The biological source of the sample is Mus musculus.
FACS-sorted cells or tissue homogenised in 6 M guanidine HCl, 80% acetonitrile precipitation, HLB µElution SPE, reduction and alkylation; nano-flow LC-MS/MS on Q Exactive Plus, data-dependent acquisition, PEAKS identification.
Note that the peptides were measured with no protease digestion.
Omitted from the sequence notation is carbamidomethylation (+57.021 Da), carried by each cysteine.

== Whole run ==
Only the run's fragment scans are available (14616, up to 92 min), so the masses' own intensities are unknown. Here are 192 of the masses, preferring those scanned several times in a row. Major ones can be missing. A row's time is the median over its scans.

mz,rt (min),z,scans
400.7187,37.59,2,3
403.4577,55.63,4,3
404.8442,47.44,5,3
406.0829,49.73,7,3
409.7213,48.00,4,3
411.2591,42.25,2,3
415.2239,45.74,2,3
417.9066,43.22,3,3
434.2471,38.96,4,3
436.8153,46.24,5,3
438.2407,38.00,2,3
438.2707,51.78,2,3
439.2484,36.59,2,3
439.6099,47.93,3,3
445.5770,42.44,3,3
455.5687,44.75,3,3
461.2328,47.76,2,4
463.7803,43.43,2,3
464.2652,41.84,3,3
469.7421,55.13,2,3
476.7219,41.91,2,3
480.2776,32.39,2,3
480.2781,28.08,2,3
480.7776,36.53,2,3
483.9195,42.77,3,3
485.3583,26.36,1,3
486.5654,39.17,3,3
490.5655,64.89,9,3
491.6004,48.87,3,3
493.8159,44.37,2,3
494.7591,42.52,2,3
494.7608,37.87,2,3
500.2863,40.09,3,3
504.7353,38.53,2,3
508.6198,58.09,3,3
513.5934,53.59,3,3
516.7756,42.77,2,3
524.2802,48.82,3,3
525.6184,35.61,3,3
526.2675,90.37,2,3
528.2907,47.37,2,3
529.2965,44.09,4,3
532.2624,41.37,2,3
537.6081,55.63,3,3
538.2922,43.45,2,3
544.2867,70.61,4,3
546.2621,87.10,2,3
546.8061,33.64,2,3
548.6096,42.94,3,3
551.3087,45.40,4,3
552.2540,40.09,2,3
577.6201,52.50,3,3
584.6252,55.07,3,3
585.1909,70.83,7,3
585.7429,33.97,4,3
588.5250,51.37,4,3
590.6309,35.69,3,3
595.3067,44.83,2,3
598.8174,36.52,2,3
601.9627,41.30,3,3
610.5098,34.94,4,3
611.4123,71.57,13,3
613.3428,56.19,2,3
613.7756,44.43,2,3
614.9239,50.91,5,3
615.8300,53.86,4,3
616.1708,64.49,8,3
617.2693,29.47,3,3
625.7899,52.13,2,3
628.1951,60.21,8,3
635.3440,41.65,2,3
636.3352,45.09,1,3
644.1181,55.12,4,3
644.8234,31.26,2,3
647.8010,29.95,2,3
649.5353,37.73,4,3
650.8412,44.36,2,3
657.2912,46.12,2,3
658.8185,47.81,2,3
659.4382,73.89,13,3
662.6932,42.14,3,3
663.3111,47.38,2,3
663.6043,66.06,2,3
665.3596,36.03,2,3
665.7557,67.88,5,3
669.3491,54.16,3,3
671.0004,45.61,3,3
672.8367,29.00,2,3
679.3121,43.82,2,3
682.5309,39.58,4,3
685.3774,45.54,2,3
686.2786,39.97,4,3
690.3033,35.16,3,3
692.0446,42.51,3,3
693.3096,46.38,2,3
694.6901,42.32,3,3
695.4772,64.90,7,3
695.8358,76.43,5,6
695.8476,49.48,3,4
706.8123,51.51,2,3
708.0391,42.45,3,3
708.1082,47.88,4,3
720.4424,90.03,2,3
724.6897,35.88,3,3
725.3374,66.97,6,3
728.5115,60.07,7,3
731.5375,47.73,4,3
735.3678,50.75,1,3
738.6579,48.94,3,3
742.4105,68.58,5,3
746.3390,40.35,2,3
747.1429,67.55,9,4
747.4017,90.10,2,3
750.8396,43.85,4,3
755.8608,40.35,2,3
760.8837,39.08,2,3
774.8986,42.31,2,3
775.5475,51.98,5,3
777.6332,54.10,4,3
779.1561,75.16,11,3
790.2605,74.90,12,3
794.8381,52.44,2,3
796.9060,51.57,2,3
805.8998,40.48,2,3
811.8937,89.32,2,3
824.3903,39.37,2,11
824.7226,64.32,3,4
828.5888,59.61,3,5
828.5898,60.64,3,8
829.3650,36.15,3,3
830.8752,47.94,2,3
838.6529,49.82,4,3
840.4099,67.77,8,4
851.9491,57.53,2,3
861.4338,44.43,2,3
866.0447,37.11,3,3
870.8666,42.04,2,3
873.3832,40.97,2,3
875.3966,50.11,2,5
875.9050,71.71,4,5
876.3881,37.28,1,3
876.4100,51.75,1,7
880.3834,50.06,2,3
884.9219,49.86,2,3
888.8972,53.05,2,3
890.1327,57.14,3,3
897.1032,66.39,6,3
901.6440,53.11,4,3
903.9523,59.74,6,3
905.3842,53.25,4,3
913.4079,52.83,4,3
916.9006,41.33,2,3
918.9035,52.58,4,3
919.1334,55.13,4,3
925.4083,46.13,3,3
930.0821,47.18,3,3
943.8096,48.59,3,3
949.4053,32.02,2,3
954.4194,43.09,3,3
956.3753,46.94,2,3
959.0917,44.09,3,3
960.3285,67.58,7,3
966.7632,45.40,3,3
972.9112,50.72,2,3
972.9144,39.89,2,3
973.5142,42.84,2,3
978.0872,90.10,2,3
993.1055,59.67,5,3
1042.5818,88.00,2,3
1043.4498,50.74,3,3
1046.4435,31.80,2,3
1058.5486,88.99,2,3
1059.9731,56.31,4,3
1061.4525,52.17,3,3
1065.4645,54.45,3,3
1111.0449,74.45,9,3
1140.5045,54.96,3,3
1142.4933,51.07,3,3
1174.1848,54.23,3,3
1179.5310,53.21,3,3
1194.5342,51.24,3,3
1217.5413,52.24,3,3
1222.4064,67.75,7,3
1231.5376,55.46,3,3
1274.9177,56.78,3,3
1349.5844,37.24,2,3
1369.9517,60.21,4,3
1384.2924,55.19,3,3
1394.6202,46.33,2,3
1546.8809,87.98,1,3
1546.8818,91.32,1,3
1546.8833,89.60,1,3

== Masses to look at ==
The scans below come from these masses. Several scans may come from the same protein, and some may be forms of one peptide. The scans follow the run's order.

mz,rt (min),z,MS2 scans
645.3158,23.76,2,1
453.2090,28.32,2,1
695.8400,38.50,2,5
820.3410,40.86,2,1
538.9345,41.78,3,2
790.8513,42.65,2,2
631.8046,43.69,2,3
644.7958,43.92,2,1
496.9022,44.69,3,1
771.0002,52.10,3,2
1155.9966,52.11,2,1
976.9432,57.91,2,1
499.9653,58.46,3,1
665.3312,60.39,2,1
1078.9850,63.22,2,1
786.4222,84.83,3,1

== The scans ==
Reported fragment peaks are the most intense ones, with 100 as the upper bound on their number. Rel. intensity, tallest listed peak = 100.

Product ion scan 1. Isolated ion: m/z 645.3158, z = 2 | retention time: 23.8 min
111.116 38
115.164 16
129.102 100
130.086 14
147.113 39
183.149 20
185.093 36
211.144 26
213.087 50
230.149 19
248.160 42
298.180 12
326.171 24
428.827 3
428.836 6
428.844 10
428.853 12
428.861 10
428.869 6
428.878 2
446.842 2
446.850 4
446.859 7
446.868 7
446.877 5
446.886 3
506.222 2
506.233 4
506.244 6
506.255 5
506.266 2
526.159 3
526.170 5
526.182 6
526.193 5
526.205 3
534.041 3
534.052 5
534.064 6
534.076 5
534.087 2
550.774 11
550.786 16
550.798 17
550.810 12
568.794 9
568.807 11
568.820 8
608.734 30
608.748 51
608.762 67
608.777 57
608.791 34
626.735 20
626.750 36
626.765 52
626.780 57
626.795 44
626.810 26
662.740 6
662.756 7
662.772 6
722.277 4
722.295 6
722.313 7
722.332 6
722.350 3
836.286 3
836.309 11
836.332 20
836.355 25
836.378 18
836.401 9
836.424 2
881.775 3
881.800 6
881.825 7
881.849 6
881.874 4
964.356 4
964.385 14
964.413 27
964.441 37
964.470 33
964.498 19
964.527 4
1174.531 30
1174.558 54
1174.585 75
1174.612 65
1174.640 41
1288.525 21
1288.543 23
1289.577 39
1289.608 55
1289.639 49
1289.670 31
Hits: {"DPIKNTDEETK": "98%"}
Labelled peaks: y_1 at 147.11, y_2 at 248.16, y_4 at 506.24, y_6 at 722.31, y_7 at 836.36, y_10 at 1174.59, b_2 at 213.09, b_3 at 326.17, y_1-H2O at 129.10, y_1-NH3 at 130.09, y_2-H2O at 230.15, a_2 at 185.09

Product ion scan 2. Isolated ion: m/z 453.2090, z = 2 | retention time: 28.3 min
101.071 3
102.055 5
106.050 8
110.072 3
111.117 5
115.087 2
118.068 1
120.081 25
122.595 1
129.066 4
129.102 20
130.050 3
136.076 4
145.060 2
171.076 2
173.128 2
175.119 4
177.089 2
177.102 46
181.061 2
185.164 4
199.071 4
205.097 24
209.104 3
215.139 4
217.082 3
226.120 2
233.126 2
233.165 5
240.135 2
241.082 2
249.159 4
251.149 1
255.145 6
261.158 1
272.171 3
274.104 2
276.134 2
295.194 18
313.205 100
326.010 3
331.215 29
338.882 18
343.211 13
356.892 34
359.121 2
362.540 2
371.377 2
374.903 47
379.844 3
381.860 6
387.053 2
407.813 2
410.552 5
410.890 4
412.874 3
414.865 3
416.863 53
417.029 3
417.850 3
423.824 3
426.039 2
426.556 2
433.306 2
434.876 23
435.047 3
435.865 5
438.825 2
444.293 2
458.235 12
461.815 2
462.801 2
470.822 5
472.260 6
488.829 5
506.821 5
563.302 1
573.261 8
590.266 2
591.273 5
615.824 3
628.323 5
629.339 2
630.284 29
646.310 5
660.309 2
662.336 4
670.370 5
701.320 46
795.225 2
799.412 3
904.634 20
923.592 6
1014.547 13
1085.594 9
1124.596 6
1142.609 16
Hits: {"GFAGDDAPR": "99%"}
Labelled peaks: y_1 at 175.12, y_2 at 272.17, y_3 at 343.21, y_4 at 458.24, y_5 at 573.26, y_6 at 630.28, y_7 at 701.32, b_2 at 205.10, b_3 at 276.13, y_2-NH3 at 255.15, a_2 at 177.10, int(AGDD) at 359.12, immonium F at 120.08

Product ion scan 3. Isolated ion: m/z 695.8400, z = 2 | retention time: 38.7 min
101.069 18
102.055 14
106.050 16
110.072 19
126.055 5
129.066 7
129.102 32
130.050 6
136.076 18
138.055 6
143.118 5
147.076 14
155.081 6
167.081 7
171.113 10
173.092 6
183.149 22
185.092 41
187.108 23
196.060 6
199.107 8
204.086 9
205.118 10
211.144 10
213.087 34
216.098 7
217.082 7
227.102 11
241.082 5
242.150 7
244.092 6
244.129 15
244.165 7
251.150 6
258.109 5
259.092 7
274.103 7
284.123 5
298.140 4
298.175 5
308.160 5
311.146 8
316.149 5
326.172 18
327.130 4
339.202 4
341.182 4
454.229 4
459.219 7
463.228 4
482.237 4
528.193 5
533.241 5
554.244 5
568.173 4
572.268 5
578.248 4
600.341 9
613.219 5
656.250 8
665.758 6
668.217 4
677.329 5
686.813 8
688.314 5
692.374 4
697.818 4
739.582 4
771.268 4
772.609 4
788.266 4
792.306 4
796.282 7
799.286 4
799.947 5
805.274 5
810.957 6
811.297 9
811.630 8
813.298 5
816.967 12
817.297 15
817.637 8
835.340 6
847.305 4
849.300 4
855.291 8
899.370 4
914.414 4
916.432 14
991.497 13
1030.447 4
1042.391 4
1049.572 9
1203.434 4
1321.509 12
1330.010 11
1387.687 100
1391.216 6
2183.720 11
Hits: not identified

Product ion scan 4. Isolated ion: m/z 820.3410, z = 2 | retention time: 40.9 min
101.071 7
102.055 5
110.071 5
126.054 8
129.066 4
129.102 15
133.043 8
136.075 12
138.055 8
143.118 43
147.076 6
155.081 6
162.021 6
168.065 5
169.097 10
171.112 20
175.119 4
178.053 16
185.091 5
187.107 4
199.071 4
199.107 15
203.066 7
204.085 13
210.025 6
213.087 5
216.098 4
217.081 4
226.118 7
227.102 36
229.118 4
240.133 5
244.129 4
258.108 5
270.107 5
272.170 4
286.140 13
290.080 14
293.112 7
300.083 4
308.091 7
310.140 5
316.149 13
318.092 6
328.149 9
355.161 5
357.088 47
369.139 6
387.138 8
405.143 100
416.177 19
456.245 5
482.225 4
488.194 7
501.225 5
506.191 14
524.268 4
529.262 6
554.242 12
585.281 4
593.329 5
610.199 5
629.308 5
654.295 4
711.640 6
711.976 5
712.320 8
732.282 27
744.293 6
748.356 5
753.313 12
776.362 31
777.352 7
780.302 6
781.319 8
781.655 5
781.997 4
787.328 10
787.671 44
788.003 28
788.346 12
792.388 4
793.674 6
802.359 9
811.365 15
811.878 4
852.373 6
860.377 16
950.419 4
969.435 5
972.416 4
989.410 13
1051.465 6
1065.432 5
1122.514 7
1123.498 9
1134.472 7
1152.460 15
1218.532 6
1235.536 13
Hits: {"GIDSDYEKPETPEC": "99%"}
Labelled peaks: y_2 at 308.09, y_3 at 405.14, y_4 at 506.19, y_6 at 732.28, y_7 at 860.38, y_8 at 989.41, b_2 at 171.11, b_3 at 286.14, b_5 at 488.19, b_7 at 780.30, b_11 at 1235.54, y_2-H2O at 290.08, y_3-H2O at 387.14, y_9-H2O at 1134.47, b_4-H2O at 355.16, a_2 at 143.12, int(DSD-H2O) at 300.08, int(PET-H2O) at 310.14, int(IDS) at 316.15, int(DSD) at 318.09, int(PET) at 328.15, int(KPET) at 456.25, int(PETPE) at 554.24, immonium E at 102.06, immonium C(cam) at 133.04, immonium Y at 136.08

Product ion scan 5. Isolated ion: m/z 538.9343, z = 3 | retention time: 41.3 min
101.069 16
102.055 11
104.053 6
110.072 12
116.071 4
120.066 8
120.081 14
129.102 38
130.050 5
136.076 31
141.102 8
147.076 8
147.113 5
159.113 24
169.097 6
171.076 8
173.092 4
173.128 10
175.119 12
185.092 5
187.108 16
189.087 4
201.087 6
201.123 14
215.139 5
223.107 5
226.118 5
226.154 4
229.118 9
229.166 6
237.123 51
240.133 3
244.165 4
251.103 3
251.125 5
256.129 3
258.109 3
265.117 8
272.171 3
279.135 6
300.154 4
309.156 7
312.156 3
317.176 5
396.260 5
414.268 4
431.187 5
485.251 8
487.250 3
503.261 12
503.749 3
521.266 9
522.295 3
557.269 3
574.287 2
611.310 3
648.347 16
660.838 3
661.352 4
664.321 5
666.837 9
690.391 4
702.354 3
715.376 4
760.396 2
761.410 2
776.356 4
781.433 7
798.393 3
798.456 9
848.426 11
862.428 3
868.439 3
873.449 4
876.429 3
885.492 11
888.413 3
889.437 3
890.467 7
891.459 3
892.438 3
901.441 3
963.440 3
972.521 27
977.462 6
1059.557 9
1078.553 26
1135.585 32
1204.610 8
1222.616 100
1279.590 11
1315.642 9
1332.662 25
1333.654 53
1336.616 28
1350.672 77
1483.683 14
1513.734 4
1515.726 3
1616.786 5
Hits: {"TYQSYSSPSPRVSR": "99%"}
Labelled peaks: y_1 at 175.12, y_7 at 798.46, y_8 at 885.49, y_9 at 972.52, y_10 at 1135.59, y_11 at 1222.62, y_12 at 1350.67, y_13 at 1513.73, b_2 at 265.12, y_7-NH3 at 781.43, y_11-H2O at 1204.61, y_12-H2O at 1332.66, y_12-NH3 at 1333.65, y_12-H2O^2 at 666.84, b_12-NH3 at 1336.62, a_2 at 237.12, int(VS-CO) at 159.11, int(VS-H2O) at 169.10, int(SP) at 185.09, int(VS) at 187.11, int(SY-CO) at 223.11, int(SY) at 251.10, immonium Y at 136.08

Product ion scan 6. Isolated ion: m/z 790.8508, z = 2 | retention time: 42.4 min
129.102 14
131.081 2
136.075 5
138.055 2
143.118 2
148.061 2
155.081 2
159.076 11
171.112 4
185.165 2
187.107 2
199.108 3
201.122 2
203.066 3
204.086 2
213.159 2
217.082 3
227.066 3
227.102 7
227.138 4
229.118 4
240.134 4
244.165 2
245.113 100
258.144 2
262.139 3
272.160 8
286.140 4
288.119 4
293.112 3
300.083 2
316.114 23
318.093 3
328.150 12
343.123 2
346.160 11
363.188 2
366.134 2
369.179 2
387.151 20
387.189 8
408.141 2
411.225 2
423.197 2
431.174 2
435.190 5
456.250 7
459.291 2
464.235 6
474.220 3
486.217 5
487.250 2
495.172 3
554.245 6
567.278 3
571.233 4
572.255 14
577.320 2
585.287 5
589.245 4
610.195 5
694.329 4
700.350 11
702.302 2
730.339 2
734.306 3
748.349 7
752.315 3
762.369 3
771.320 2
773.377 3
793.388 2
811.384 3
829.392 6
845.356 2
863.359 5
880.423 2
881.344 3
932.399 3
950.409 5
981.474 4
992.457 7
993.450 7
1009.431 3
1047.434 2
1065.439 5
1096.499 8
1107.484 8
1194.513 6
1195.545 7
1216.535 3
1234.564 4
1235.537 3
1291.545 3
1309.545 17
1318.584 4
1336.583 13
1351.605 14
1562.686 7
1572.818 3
Hits: {"TGIDSDYEKPETPE": "99%"}
Labelled peaks: y_1 at 148.06, y_2 at 245.11, y_3 at 346.16, y_5 at 572.26, y_6 at 700.35, y_7 at 829.39, y_8 at 992.46, y_9 at 1107.48, y_9^2 at 554.25, y_10 at 1194.51, y_11 at 1309.55, b_2 at 159.08, b_3 at 272.16, b_4 at 387.19, b_5 at 474.22, b_6 at 589.25, b_7 at 752.32, b_8 at 881.34, b_11 at 1235.54, b_12 at 1336.58, y_2-H2O at 227.10, y_3-H2O at 328.15, y_7-H2O at 811.38, y_11-H2O at 1291.55, b_4-H2O at 369.18, b_6-H2O at 571.23, b_7-H2O at 734.31, b_12-H2O at 1318.58, a_2 at 131.08, a_3 at 244.17, int(GI-CO) at 143.12, int(GI) at 171.11, int(TP) at 199.11, int(ID-CO) at 201.12, int(DS) at 203.07, int(ID) at 229.12, int(EK-H2O) at 240.13, int(EK) at 258.14, int(GID) at 286.14, int(YE) at 293.11, int(DSD-H2O) at 300.08, int(DSD) at 318.09, int(DYE) at 408.14, int(IDSD) at 431.17, int(SDYE) at 495.17, immonium Y at 136.08

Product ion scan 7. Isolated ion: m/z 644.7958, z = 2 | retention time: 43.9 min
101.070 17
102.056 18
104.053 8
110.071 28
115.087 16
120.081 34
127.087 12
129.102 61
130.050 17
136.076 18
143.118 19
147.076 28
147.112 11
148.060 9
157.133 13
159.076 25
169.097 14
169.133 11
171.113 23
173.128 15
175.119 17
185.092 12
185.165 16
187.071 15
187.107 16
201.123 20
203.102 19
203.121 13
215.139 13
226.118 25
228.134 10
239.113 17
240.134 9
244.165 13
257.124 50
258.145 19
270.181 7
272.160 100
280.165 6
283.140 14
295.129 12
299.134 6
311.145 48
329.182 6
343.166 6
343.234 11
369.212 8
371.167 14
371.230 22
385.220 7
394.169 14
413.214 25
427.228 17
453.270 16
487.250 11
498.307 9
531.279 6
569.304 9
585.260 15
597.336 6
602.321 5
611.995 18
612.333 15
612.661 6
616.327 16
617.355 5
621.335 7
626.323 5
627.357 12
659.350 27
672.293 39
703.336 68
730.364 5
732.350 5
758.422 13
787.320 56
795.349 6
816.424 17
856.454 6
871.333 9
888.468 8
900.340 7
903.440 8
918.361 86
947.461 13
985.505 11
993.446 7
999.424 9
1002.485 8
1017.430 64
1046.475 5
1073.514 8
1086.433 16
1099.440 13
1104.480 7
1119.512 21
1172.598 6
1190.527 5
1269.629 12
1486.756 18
Hits: {"TGIVMDSGDGVTH": "99%"}
Labelled peaks: y_2 at 257.12, y_4 at 413.21, y_6 at 585.26, y_7 at 672.29, y_8 at 787.32, y_9 at 918.36, y_10 at 1017.43, b_2 at 159.08, b_3 at 272.16, b_4 at 371.23, y_2-H2O at 239.11, y_10-H2O at 999.42, a_3 at 244.17, a_4 at 343.23, int(GVT-H2O) at 240.13, int(GVT) at 258.15, int(GIV) at 270.18, immonium M at 104.05, immonium H at 110.07

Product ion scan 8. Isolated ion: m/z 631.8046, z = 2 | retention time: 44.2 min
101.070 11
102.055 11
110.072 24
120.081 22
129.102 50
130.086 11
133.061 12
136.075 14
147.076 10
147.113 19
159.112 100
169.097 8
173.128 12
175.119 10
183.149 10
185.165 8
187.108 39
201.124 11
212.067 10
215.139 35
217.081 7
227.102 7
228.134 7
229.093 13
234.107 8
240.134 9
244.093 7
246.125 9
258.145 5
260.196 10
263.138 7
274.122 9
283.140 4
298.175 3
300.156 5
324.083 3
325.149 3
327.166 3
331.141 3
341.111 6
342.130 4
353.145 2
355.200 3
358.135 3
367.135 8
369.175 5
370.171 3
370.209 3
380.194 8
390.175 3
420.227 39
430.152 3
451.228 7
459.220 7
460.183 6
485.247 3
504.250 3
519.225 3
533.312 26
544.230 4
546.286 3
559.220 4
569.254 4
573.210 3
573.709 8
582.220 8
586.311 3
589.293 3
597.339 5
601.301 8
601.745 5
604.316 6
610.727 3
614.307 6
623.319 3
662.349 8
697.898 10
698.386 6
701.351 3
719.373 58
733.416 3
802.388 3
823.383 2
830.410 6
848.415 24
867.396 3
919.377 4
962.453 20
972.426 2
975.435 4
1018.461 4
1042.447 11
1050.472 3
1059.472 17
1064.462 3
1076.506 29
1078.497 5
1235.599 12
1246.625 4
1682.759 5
Hits: {"SVNNEGEICIK": "99%"}
Labelled peaks: y_1 at 147.11, y_2 at 260.20, y_3 at 420.23, y_4 at 533.31, y_5 at 662.35, y_6 at 719.37, y_7 at 848.42, y_8 at 962.45, y_9 at 1076.51, b_2 at 187.11, b_5 at 544.23, y_1-H2O at 129.10, y_1-NH3 at 130.09, y_7-H2O at 830.41, y_9-NH3 at 1059.47, b_2-H2O at 169.10, b_3-H2O at 283.14, a_2 at 159.11, int(NN) at 229.09, int(NE) at 244.09, int(IC-CO) at 246.13, int(IC) at 274.12, int(GEI) at 300.16, int(NNE) at 358.14, int(NEGE) at 430.15, int(GEIC) at 460.18, immonium E at 102.06

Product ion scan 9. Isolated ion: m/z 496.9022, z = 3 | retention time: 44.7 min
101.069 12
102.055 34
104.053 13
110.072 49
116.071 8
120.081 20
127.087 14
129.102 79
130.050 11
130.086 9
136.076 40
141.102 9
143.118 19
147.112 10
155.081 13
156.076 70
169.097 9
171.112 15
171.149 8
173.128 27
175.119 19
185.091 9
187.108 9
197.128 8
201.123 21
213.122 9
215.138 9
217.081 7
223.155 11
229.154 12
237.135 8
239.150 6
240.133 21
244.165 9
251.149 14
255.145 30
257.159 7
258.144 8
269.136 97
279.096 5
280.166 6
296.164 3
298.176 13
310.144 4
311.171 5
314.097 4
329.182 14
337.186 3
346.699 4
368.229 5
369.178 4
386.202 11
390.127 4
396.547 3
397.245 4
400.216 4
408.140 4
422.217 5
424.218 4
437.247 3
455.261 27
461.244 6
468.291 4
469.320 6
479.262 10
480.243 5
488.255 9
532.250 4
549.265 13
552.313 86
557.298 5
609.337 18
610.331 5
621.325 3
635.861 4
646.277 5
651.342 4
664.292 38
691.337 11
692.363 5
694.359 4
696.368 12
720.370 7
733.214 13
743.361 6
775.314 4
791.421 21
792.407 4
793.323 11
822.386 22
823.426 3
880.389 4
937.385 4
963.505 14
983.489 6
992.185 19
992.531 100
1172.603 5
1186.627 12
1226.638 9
Hits: {"KQEYDESGPSIVH": "99%"}
Labelled peaks: y_1 at 156.08, y_2 at 255.15, y_3 at 368.23, y_4 at 455.26, y_5 at 552.31, y_6 at 609.34, y_7 at 696.37, b_2 at 257.16, b_3 at 386.20, b_4 at 549.27, b_5 at 664.29, b_8 at 937.39, y_2-H2O at 237.14, y_4-H2O at 437.25, y_6-H2O^2 at 296.16, b_2-H2O at 239.15, b_2-NH3 at 240.13, b_2-H2O^2 at 120.08, b_3-NH3 at 369.18, b_3-NH3^2 at 185.09, b_5-H2O at 646.28, b_6-H2O at 775.31, int(PSI-H2O) at 280.17, int(PSI) at 298.18, int(EYD-H2O) at 390.13, int(PSIV) at 397.25, int(EYD) at 408.14, immonium E at 102.06, immonium H at 110.07, immonium Y at 136.08

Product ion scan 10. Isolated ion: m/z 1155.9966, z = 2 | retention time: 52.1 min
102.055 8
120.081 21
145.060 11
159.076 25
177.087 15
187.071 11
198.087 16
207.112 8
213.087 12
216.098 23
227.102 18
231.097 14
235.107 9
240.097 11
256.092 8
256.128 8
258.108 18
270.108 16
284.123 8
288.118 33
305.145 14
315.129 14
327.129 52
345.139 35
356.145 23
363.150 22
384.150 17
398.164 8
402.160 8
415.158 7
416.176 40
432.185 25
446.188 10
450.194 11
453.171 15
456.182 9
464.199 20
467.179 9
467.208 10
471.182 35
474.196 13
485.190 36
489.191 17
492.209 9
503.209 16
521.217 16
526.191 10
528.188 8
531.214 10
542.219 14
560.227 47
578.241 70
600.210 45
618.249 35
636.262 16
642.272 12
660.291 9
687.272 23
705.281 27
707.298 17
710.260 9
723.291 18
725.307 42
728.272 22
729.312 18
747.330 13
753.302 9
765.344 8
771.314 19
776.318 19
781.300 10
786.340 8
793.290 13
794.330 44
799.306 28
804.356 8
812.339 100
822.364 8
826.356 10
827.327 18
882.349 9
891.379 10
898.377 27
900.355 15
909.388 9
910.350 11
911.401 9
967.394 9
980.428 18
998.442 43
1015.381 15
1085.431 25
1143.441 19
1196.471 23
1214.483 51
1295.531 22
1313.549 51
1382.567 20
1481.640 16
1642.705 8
Hits: {"TGEQPEEEDQAVSVSFGGTEGSA": "99%"}
Labelled peaks: y_2 at 177.09, y_4 at 363.15, y_5 at 464.20, y_6 at 521.22, y_7 at 578.24, y_8 at 725.31, y_9 at 812.34, y_10 at 911.40, y_11 at 998.44, b_2 at 159.08, b_3 at 288.12, b_4 at 416.18, b_6 at 642.27, b_7 at 771.31, b_8 at 900.36, b_9 at 1015.38, b_10 at 1143.44, b_11 at 1214.48, b_12 at 1313.55, y_3-H2O at 216.10, y_4-H2O at 345.14, y_5-H2O at 446.19, y_6-H2O at 503.21, y_7-H2O at 560.23, y_8-H2O at 707.30, y_9-H2O at 794.33, y_11-H2O at 980.43, b_3-H2O at 270.11, b_4-H2O at 398.16, b_7-H2O at 753.30, b_8-H2O at 882.35, b_11-H2O at 1196.47, b_12-H2O at 1295.53, b_13-H2O at 1382.57, b_14-H2O at 1481.64, int(GS) at 145.06, int(GE) at 187.07, int(SF-CO) at 207.11, int(TE-H2O) at 213.09, int(PE) at 227.10, int(TE) at 231.10, int(SF) at 235.11, int(EQ-H2O) at 240.10, int(EQ) at 258.11, int(GEQ) at 315.13, int(PEE) at 356.15, int(PEEE) at 485.19, int(PEEED) at 600.21, int(PEEEDQ) at 728.27, immonium E at 102.06, immonium F at 120.08

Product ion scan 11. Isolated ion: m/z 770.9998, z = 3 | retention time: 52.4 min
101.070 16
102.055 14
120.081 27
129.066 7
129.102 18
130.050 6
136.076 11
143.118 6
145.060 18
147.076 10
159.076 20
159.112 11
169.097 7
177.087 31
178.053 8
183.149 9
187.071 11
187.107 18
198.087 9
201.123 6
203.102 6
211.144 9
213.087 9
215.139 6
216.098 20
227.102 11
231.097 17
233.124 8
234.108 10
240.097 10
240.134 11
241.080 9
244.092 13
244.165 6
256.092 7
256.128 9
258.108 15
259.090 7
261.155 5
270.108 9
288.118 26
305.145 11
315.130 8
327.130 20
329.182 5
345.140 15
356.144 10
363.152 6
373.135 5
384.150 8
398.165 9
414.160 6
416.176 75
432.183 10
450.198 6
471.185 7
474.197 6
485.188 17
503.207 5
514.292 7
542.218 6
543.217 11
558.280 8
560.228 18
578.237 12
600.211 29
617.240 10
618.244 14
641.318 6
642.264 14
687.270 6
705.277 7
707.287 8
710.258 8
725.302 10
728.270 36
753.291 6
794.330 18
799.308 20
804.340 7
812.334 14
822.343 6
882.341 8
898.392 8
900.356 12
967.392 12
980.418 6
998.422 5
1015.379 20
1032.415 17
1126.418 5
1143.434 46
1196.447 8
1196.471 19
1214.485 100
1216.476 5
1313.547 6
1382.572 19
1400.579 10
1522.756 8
The same neutral mass as scan 10, in a different charge state and at about the same time. Recurring here: scan 10's b_10, b_11, b_12, y_2, y_4, y_7, y_8 and y_9.
Hits: {"TGEQPEEEDQAVSVSFGGTEGSA": "99%"}
Labelled peaks: y_2 at 177.09, y_3 at 234.11, y_4 at 363.15, y_7 at 578.24, y_8 at 725.30, y_9 at 812.33, b_2 at 159.08, b_3 at 288.12, b_4 at 416.18, b_6 at 642.26, b_8 at 900.36, b_9 at 1015.38, b_10 at 1143.43, b_11 at 1214.49, b_12 at 1313.55, b_13 at 1400.58, y_3-H2O at 216.10, y_4-H2O at 345.14, y_6-H2O at 503.21, y_7-H2O at 560.23, y_8-H2O at 707.29, y_9-H2O at 794.33, y_11-H2O at 980.42, b_3-H2O at 270.11, b_4-H2O at 398.17, b_7-H2O at 753.29, b_8-H2O at 882.34, b_10-NH3 at 1126.42, b_11-H2O at 1196.47, b_13-H2O at 1382.57, int(GS) at 145.06, int(VS-CO) at 159.11, int(VS-H2O) at 169.10, int(GE) at 187.07, int(VS) at 187.11, int(TE-CO) at 203.10, int(TE-H2O) at 213.09, int(PE) at 227.10, int(TE) at 231.10, int(EQ-H2O) at 240.10, int(EE-H2O) at 241.08, int(DQ) at 244.09, int(EQ) at 258.11, int(EE) at 259.09, int(GEQ) at 315.13, int(PEE) at 356.14, int(EDQ) at 373.14, int(PEEE) at 485.19, int(PEEED) at 600.21, int(PEEEDQ) at 728.27, immonium Q at 101.07, immonium E at 102.06, immonium F at 120.08

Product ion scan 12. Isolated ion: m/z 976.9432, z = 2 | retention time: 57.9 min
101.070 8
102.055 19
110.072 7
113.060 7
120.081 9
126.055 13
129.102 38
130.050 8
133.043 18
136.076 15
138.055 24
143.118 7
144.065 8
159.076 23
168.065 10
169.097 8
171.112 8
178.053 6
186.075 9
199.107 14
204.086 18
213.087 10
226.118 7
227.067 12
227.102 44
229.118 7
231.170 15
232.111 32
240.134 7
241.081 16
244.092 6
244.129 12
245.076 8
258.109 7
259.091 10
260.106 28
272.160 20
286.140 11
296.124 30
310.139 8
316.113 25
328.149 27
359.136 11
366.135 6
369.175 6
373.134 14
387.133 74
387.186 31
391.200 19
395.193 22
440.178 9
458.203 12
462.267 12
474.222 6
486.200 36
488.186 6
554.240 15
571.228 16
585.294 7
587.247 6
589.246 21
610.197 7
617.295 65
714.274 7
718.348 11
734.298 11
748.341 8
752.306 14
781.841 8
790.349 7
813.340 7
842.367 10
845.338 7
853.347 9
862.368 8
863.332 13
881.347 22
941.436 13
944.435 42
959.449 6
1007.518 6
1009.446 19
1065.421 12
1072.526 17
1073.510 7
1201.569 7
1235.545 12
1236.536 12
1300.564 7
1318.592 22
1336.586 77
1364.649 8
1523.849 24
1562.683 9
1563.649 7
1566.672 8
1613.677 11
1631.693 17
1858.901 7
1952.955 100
Relative to scan 6, this peptide measures about 372.18 Da heavier. The peaks in common include scan 6's b_3, b_4, b_5, b_6, b_7, b_8, b_11 and b_12. Shifted by that mass: that scan's y_2 to 617.30 (y_5 here), y_3 to 718.35 (y_6 here), y_5 to 944.44 (y_8 here), y_6 to 1072.53 (y_9 here), y_7 to 1201.57 (y_10 here).
Hits: {"TGIDSDYEKPETPECVL": "99%"}
Labelled peaks: y_2 at 231.17, y_3 at 391.20, y_5 at 617.30, y_6 at 718.35, y_8 at 944.44, y_9 at 1072.53, y_10 at 1201.57, y_11 at 1364.65, y_13 at 1566.67, b_2 at 159.08, b_3 at 272.16, b_4 at 387.19, b_5 at 474.22, b_6 at 589.25, b_7 at 752.31, b_8 at 881.35, b_9 at 1009.45, b_11 at 1235.55, b_12 at 1336.59, b_14 at 1562.68, b_14^2 at 781.84, b_4-H2O at 369.18, b_6-H2O at 571.23, b_7-H2O at 734.30, b_8-H2O at 863.33, b_12-H2O at 1318.59, b_15-NH3^2 at 853.35, int(GID) at 286.14, int(PET-H2O) at 310.14, int(PET) at 328.15, int(PEC) at 387.13, int(PECV) at 486.20, int(PETPEC) at 714.27, immonium E at 102.06, immonium C(cam) at 133.04, immonium Y at 136.08

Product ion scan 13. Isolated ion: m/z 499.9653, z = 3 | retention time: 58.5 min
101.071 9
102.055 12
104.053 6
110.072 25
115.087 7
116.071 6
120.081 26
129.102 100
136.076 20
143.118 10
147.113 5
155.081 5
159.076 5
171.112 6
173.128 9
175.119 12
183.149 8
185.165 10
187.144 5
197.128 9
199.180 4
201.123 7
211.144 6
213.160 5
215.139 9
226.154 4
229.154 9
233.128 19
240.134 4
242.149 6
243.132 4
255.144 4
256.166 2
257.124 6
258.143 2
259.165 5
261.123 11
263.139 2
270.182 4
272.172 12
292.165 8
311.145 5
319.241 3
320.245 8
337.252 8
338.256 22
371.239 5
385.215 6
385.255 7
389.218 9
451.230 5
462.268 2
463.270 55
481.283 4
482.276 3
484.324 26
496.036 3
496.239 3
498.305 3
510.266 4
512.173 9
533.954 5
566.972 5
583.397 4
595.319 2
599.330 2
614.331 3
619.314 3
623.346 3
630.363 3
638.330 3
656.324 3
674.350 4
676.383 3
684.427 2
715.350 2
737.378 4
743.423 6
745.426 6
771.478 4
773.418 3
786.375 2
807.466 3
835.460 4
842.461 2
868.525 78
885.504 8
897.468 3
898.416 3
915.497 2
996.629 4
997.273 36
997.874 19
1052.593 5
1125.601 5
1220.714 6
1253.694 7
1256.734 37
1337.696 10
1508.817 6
Hits: {"AGLPYKPSTVVIPR": "99%"}
Labelled peaks: y_1 at 175.12, y_2 at 272.17, y_3 at 385.26, y_4 at 484.32, y_5 at 583.40, y_6 at 684.43, y_7 at 771.48, y_8 at 868.53, y_9 at 996.63, y_11 at 1256.73, b_3 at 242.15, b_6 at 630.36, b_9 at 915.50, y_2-NH3 at 255.14, b_9-H2O at 897.47, a_2 at 101.07, int(PYK) at 389.22, int(PYKPST) at 674.35, immonium Y at 136.08

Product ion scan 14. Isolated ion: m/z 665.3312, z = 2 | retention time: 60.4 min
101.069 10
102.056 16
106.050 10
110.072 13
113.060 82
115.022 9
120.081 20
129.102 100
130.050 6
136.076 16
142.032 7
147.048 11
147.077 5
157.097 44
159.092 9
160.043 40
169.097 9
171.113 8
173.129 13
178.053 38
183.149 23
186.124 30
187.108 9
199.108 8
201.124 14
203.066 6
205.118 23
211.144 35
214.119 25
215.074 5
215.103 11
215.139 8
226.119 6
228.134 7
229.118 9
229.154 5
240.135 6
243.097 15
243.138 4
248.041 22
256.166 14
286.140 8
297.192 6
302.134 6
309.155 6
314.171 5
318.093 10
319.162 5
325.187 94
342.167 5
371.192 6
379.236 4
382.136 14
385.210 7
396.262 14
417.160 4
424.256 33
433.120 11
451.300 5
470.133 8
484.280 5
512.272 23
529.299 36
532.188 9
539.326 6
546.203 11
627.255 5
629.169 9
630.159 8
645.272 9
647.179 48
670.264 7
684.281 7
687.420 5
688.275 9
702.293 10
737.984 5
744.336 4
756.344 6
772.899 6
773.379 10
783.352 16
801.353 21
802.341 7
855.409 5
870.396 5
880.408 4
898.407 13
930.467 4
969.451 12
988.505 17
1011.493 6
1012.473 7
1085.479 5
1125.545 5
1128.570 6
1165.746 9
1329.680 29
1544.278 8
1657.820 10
Hits: {"GVVDSDDLPLNVS": "99%"}
Labelled peaks: y_1 at 106.05, y_2 at 205.12, y_3 at 319.16, y_5 at 529.30, b_2 at 157.10, b_3 at 256.17, b_4 at 371.19, b_7 at 688.28, b_8 at 801.35, b_9 at 898.41, b_10 at 1011.49, b_11 at 1125.55, y_2-H2O at 187.11, y_3-NH3 at 302.13, y_5-NH3 at 512.27, y_8-NH3 at 855.41, b_7-H2O at 670.26, b_8-H2O at 783.35, b_9-H2O at 880.41, a_2 at 129.10, int(VVD) at 314.17, int(DSD) at 318.09, int(PLN) at 325.19, int(VDSD) at 417.16, int(PLNV) at 424.26, int(DSDD) at 433.12

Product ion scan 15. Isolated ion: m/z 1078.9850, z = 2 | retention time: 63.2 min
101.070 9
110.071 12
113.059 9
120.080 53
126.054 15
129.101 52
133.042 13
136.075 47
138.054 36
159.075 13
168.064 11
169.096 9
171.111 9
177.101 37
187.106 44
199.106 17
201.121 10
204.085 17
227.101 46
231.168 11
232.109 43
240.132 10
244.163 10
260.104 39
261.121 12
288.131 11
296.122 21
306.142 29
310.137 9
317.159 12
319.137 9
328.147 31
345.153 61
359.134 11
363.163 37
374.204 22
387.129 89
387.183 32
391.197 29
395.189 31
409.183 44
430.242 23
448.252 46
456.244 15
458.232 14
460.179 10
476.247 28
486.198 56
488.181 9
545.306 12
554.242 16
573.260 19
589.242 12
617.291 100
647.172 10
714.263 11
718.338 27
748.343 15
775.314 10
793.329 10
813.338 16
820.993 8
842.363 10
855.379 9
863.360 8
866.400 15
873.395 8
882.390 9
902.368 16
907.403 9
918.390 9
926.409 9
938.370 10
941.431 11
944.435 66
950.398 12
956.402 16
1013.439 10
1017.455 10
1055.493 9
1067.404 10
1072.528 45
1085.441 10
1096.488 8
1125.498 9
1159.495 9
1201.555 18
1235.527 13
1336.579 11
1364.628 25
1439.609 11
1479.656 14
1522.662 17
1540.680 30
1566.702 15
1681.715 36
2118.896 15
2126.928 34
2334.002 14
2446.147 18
Against scan 12, this peptide measures about 204.08 Da heavier. Shared peaks include scan 12's y_3, y_5, y_6, y_8, y_9, y_10, y_11 and y_13. Shifted by that mass: scan 12's b_2 to 363.16 (b_4 here), b_3 to 476.25 (b_5 here), b_6 to 793.33 (b_8 here), b_7 to 956.40 (b_9 here), b_8 to 1085.44 (b_10 here).
Hits: {"GFTGIDSDYEKPETPECVL": "99%"}
Labelled peaks: y_2 at 231.17, y_3 at 391.20, y_5 at 617.29, y_6 at 718.34, y_8 at 944.44, y_9 at 1072.53, y_10 at 1201.56, y_11 at 1364.63, y_12 at 1479.66, y_13 at 1566.70, y_14 at 1681.72, y_16^2 at 926.41, b_3 at 306.14, b_4 at 363.16, b_5 at 476.25, b_8 at 793.33, b_9 at 956.40, b_10 at 1085.44, b_13 at 1439.61, b_14 at 1540.68, b_18^2 at 1013.44, y_9-NH3 at 1055.49, b_3-H2O at 288.13, b_4-H2O at 345.15, b_5-H2O at 458.23, b_6-H2O at 573.26, b_8-H2O at 775.31, b_9-H2O at 938.37, b_14-H2O at 1522.66, a_2 at 177.10, a_5 at 448.25, int(PET-H2O) at 310.14, int(PET) at 328.15, int(PEC) at 387.13, int(TGID) at 387.18, int(KPET) at 456.24, int(PECV) at 486.20, int(PETPE) at 554.24, immonium F at 120.08, immonium C(cam) at 133.04, immonium Y at 136.08

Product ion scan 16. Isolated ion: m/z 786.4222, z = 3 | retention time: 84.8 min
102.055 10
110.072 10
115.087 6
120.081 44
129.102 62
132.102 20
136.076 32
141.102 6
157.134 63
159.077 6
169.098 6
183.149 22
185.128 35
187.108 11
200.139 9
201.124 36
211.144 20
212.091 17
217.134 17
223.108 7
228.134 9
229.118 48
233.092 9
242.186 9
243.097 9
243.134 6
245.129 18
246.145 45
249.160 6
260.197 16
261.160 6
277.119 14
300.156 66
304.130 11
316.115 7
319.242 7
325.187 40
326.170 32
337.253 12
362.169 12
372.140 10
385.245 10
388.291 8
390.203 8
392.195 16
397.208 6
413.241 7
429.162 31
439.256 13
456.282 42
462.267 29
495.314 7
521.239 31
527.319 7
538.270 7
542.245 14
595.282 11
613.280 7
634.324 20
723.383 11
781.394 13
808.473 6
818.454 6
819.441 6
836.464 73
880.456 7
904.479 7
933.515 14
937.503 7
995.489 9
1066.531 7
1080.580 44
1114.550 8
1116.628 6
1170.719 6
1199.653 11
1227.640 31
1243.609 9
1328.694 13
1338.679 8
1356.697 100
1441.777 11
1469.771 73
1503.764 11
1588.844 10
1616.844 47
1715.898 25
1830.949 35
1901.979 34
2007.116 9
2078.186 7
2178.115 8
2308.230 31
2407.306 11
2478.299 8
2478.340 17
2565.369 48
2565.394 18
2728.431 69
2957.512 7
Hits: {"KIHESAGLPFFEIFVDAPLNI": "99%"}
Labelled peaks: y_1 at 132.10, y_2 at 246.15, y_4 at 456.28, y_5 at 527.32, b_2 at 242.19, b_7 at 723.38, b_8 at 836.46, b_9 at 933.52, b_10 at 1080.58, b_11 at 1227.64, b_12 at 1356.70, b_13 at 1469.77, b_14 at 1616.84, b_15 at 1715.90, b_16 at 1830.95, b_17 at 1901.98, y_2-H2O at 228.13, y_2-NH3 at 229.12, y_4-NH3 at 439.26, b_8-H2O at 818.45, b_8-NH3 at 819.44, b_12-H2O at 1338.68, a_8 at 808.47, a_11 at 1199.65, a_12 at 1328.69, a_13 at 1441.78, a_14 at 1588.84, int(PLN) at 325.19, int(FVD) at 362.17, int(FEI) at 390.20, int(PFF) at 392.20, int(DAPL) at 397.21, int(PFFE) at 521.24, int(PFFEI) at 634.32, int(PFFEIF) at 781.39, immonium E at 102.06, immonium H at 110.07, immonium F at 120.08

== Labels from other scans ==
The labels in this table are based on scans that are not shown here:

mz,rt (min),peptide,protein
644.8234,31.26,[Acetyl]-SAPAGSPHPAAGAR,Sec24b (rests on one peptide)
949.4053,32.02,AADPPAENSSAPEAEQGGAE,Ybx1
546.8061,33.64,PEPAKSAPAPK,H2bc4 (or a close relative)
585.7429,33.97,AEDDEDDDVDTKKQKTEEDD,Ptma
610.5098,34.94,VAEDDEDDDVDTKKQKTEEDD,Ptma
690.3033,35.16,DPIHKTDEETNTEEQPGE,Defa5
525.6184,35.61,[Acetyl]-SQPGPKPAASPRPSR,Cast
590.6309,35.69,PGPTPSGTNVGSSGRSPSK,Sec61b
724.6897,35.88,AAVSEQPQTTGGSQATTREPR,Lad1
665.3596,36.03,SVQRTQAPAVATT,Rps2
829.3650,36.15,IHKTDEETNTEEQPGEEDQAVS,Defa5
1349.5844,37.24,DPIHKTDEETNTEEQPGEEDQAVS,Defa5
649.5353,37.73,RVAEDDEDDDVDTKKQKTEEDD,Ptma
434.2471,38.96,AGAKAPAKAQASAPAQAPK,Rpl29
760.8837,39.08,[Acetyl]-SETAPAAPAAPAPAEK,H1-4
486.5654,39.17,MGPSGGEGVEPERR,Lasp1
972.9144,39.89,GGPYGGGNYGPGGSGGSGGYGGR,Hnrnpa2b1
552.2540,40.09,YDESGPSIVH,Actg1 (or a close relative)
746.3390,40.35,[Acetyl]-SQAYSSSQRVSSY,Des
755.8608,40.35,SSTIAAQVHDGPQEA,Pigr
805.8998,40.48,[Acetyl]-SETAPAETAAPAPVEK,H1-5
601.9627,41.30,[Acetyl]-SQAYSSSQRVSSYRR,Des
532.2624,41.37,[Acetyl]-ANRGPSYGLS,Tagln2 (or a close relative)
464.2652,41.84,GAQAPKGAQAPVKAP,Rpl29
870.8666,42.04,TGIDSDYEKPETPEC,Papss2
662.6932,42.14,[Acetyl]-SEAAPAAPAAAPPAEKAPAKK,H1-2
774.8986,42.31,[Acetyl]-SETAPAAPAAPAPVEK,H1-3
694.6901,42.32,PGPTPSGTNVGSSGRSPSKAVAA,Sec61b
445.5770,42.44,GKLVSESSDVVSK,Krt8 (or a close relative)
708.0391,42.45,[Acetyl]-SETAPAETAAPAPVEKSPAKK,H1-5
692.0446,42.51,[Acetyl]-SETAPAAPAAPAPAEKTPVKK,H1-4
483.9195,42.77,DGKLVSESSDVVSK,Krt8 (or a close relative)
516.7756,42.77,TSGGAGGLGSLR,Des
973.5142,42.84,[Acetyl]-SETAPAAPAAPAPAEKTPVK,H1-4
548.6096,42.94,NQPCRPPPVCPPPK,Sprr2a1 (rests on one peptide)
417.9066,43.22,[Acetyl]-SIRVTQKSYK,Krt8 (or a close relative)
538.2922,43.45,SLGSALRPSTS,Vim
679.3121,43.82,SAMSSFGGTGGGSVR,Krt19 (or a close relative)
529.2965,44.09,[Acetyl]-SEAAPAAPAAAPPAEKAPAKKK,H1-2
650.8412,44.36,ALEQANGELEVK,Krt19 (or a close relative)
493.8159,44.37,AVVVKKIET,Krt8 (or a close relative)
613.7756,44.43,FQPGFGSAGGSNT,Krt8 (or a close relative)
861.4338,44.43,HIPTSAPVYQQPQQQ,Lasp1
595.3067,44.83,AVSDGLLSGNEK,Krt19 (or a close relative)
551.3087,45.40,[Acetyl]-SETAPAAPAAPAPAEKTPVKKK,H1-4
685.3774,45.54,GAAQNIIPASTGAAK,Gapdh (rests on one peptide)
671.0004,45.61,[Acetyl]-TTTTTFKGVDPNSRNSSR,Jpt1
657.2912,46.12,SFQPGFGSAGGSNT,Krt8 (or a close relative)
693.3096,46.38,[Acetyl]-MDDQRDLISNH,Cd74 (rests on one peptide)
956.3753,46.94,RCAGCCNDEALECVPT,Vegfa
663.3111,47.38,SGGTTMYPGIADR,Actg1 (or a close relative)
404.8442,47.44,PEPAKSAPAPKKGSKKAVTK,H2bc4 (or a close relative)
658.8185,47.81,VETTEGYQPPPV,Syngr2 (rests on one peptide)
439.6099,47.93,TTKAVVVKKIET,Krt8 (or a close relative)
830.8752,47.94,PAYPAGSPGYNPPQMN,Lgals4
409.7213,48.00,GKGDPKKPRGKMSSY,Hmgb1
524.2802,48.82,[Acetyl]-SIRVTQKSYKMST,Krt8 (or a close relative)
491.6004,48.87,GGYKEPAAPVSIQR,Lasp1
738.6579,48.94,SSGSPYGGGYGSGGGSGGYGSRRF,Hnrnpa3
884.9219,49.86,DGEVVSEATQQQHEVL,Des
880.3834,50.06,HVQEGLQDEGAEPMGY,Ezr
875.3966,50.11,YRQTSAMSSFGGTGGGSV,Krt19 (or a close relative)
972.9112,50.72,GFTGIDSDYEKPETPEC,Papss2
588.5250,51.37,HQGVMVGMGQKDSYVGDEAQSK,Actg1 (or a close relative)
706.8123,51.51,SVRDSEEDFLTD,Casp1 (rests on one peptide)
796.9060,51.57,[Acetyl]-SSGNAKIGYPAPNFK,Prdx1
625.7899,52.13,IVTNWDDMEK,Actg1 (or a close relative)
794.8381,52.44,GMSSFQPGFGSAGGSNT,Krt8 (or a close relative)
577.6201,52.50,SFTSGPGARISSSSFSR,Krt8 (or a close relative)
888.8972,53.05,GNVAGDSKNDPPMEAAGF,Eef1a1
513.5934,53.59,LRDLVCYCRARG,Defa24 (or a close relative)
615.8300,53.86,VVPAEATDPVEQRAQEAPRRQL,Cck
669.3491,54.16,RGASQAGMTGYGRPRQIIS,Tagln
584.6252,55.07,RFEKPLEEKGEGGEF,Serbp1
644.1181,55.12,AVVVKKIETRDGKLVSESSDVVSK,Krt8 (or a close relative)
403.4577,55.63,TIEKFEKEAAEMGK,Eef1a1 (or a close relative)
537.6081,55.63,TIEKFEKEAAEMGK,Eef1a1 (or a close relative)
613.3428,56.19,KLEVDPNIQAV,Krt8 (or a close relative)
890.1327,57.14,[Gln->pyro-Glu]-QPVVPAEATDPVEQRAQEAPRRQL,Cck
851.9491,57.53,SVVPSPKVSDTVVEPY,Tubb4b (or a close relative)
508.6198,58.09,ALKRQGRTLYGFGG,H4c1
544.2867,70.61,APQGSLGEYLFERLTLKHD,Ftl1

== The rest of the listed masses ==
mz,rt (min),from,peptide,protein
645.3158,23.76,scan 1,DPIKNTDEETK,Defa39
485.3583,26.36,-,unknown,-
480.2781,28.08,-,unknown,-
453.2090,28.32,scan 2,GFAGDDAPR,Actg1 (or a close relative)
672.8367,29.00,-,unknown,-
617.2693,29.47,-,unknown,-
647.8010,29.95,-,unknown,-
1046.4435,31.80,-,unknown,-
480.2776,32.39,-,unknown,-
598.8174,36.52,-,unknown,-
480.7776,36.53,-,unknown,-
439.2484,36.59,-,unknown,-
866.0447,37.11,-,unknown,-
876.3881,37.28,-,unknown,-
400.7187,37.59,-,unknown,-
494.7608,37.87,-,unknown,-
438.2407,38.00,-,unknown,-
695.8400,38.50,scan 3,unknown,-
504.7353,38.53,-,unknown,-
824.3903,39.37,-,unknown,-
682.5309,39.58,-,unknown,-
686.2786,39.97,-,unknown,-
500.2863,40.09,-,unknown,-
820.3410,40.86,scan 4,GIDSDYEKPETPEC,Papss2
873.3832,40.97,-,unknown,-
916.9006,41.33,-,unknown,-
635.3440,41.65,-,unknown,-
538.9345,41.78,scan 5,TYQSYSSPSPRVSR,Dmbt1
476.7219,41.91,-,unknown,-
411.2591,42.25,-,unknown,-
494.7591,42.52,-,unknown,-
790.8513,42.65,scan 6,TGIDSDYEKPETPE,Papss2
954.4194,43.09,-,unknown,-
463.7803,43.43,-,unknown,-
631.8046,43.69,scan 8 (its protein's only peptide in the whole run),SVNNEGEICIK,Acsl5 (rests on one peptide)
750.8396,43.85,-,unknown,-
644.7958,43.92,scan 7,TGIVMDSGDGVTH,Actg1 (or a close relative)
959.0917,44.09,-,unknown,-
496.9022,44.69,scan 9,KQEYDESGPSIVH,Actg1 (or a close relative)
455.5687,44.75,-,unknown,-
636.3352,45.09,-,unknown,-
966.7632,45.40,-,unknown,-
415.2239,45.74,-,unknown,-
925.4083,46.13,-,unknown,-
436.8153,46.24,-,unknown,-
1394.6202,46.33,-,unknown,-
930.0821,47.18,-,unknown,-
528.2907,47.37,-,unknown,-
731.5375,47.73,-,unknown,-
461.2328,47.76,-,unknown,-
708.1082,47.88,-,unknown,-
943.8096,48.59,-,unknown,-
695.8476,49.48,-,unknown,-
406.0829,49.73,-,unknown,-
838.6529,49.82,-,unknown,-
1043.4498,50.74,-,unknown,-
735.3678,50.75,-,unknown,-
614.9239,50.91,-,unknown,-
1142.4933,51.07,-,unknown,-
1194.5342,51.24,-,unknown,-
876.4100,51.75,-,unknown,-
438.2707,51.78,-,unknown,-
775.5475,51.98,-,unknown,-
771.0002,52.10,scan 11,TGEQPEEEDQAVSVSFGGTEGSA,Defa39
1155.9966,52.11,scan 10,TGEQPEEEDQAVSVSFGGTEGSA,Defa39
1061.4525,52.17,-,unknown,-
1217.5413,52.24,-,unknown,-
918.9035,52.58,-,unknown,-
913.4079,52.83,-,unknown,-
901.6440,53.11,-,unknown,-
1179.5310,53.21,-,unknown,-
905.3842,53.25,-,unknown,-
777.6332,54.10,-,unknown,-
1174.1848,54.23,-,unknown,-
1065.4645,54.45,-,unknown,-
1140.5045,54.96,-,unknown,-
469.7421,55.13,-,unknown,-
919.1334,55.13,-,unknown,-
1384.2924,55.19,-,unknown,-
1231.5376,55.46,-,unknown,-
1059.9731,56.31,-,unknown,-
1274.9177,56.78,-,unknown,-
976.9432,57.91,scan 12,TGIDSDYEKPETPECVL,Papss2
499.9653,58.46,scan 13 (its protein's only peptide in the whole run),AGLPYKPSTVVIPR,Cldn15 (rests on one peptide)
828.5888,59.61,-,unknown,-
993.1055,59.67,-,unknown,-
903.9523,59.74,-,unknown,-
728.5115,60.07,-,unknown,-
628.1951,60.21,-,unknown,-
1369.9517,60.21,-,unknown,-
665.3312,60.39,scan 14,GVVDSDDLPLNVS,Hsp90b1
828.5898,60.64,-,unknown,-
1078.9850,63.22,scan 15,GFTGIDSDYEKPETPECVL,Papss2
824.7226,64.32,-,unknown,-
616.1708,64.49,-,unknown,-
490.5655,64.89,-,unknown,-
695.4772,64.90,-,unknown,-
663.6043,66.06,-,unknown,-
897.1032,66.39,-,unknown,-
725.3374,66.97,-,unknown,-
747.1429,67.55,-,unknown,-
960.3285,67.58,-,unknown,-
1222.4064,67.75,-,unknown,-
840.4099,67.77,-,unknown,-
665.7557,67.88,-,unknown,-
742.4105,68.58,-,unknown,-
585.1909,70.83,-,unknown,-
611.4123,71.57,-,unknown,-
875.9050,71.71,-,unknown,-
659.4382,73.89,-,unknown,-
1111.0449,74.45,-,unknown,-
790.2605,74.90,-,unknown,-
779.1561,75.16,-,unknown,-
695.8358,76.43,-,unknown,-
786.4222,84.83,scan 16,KIHESAGLPFFEIFVDAPLNI,Papss2
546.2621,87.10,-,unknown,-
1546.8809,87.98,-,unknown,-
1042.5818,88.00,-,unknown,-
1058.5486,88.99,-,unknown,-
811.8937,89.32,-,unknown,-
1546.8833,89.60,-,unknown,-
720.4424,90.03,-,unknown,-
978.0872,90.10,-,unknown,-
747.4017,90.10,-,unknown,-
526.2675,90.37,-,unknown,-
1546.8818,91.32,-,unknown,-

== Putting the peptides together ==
- Scans 1, 10 and 11: 2 peptides of CRS1C-3 (Defa39, Q9D848). These scans cover residues 20-53 of its 116 residues.
- Scans 2, 7 and 9: 3 peptides of Actin, cytoplasmic 2 (Actg1, P63260). These scans cover residues 20-28, 149-161 and 359-371 of its 375 residues. Each could also come from a close relative.
- Scans 4, 6, 12, 15 and 16: 5 peptides of Bifunctional 3'-phosphoadenosine 5'-phosphosulfate synthase 2 (Papss2, O88428). These scans cover residues 135-155 and 175-193 of its 621 residues.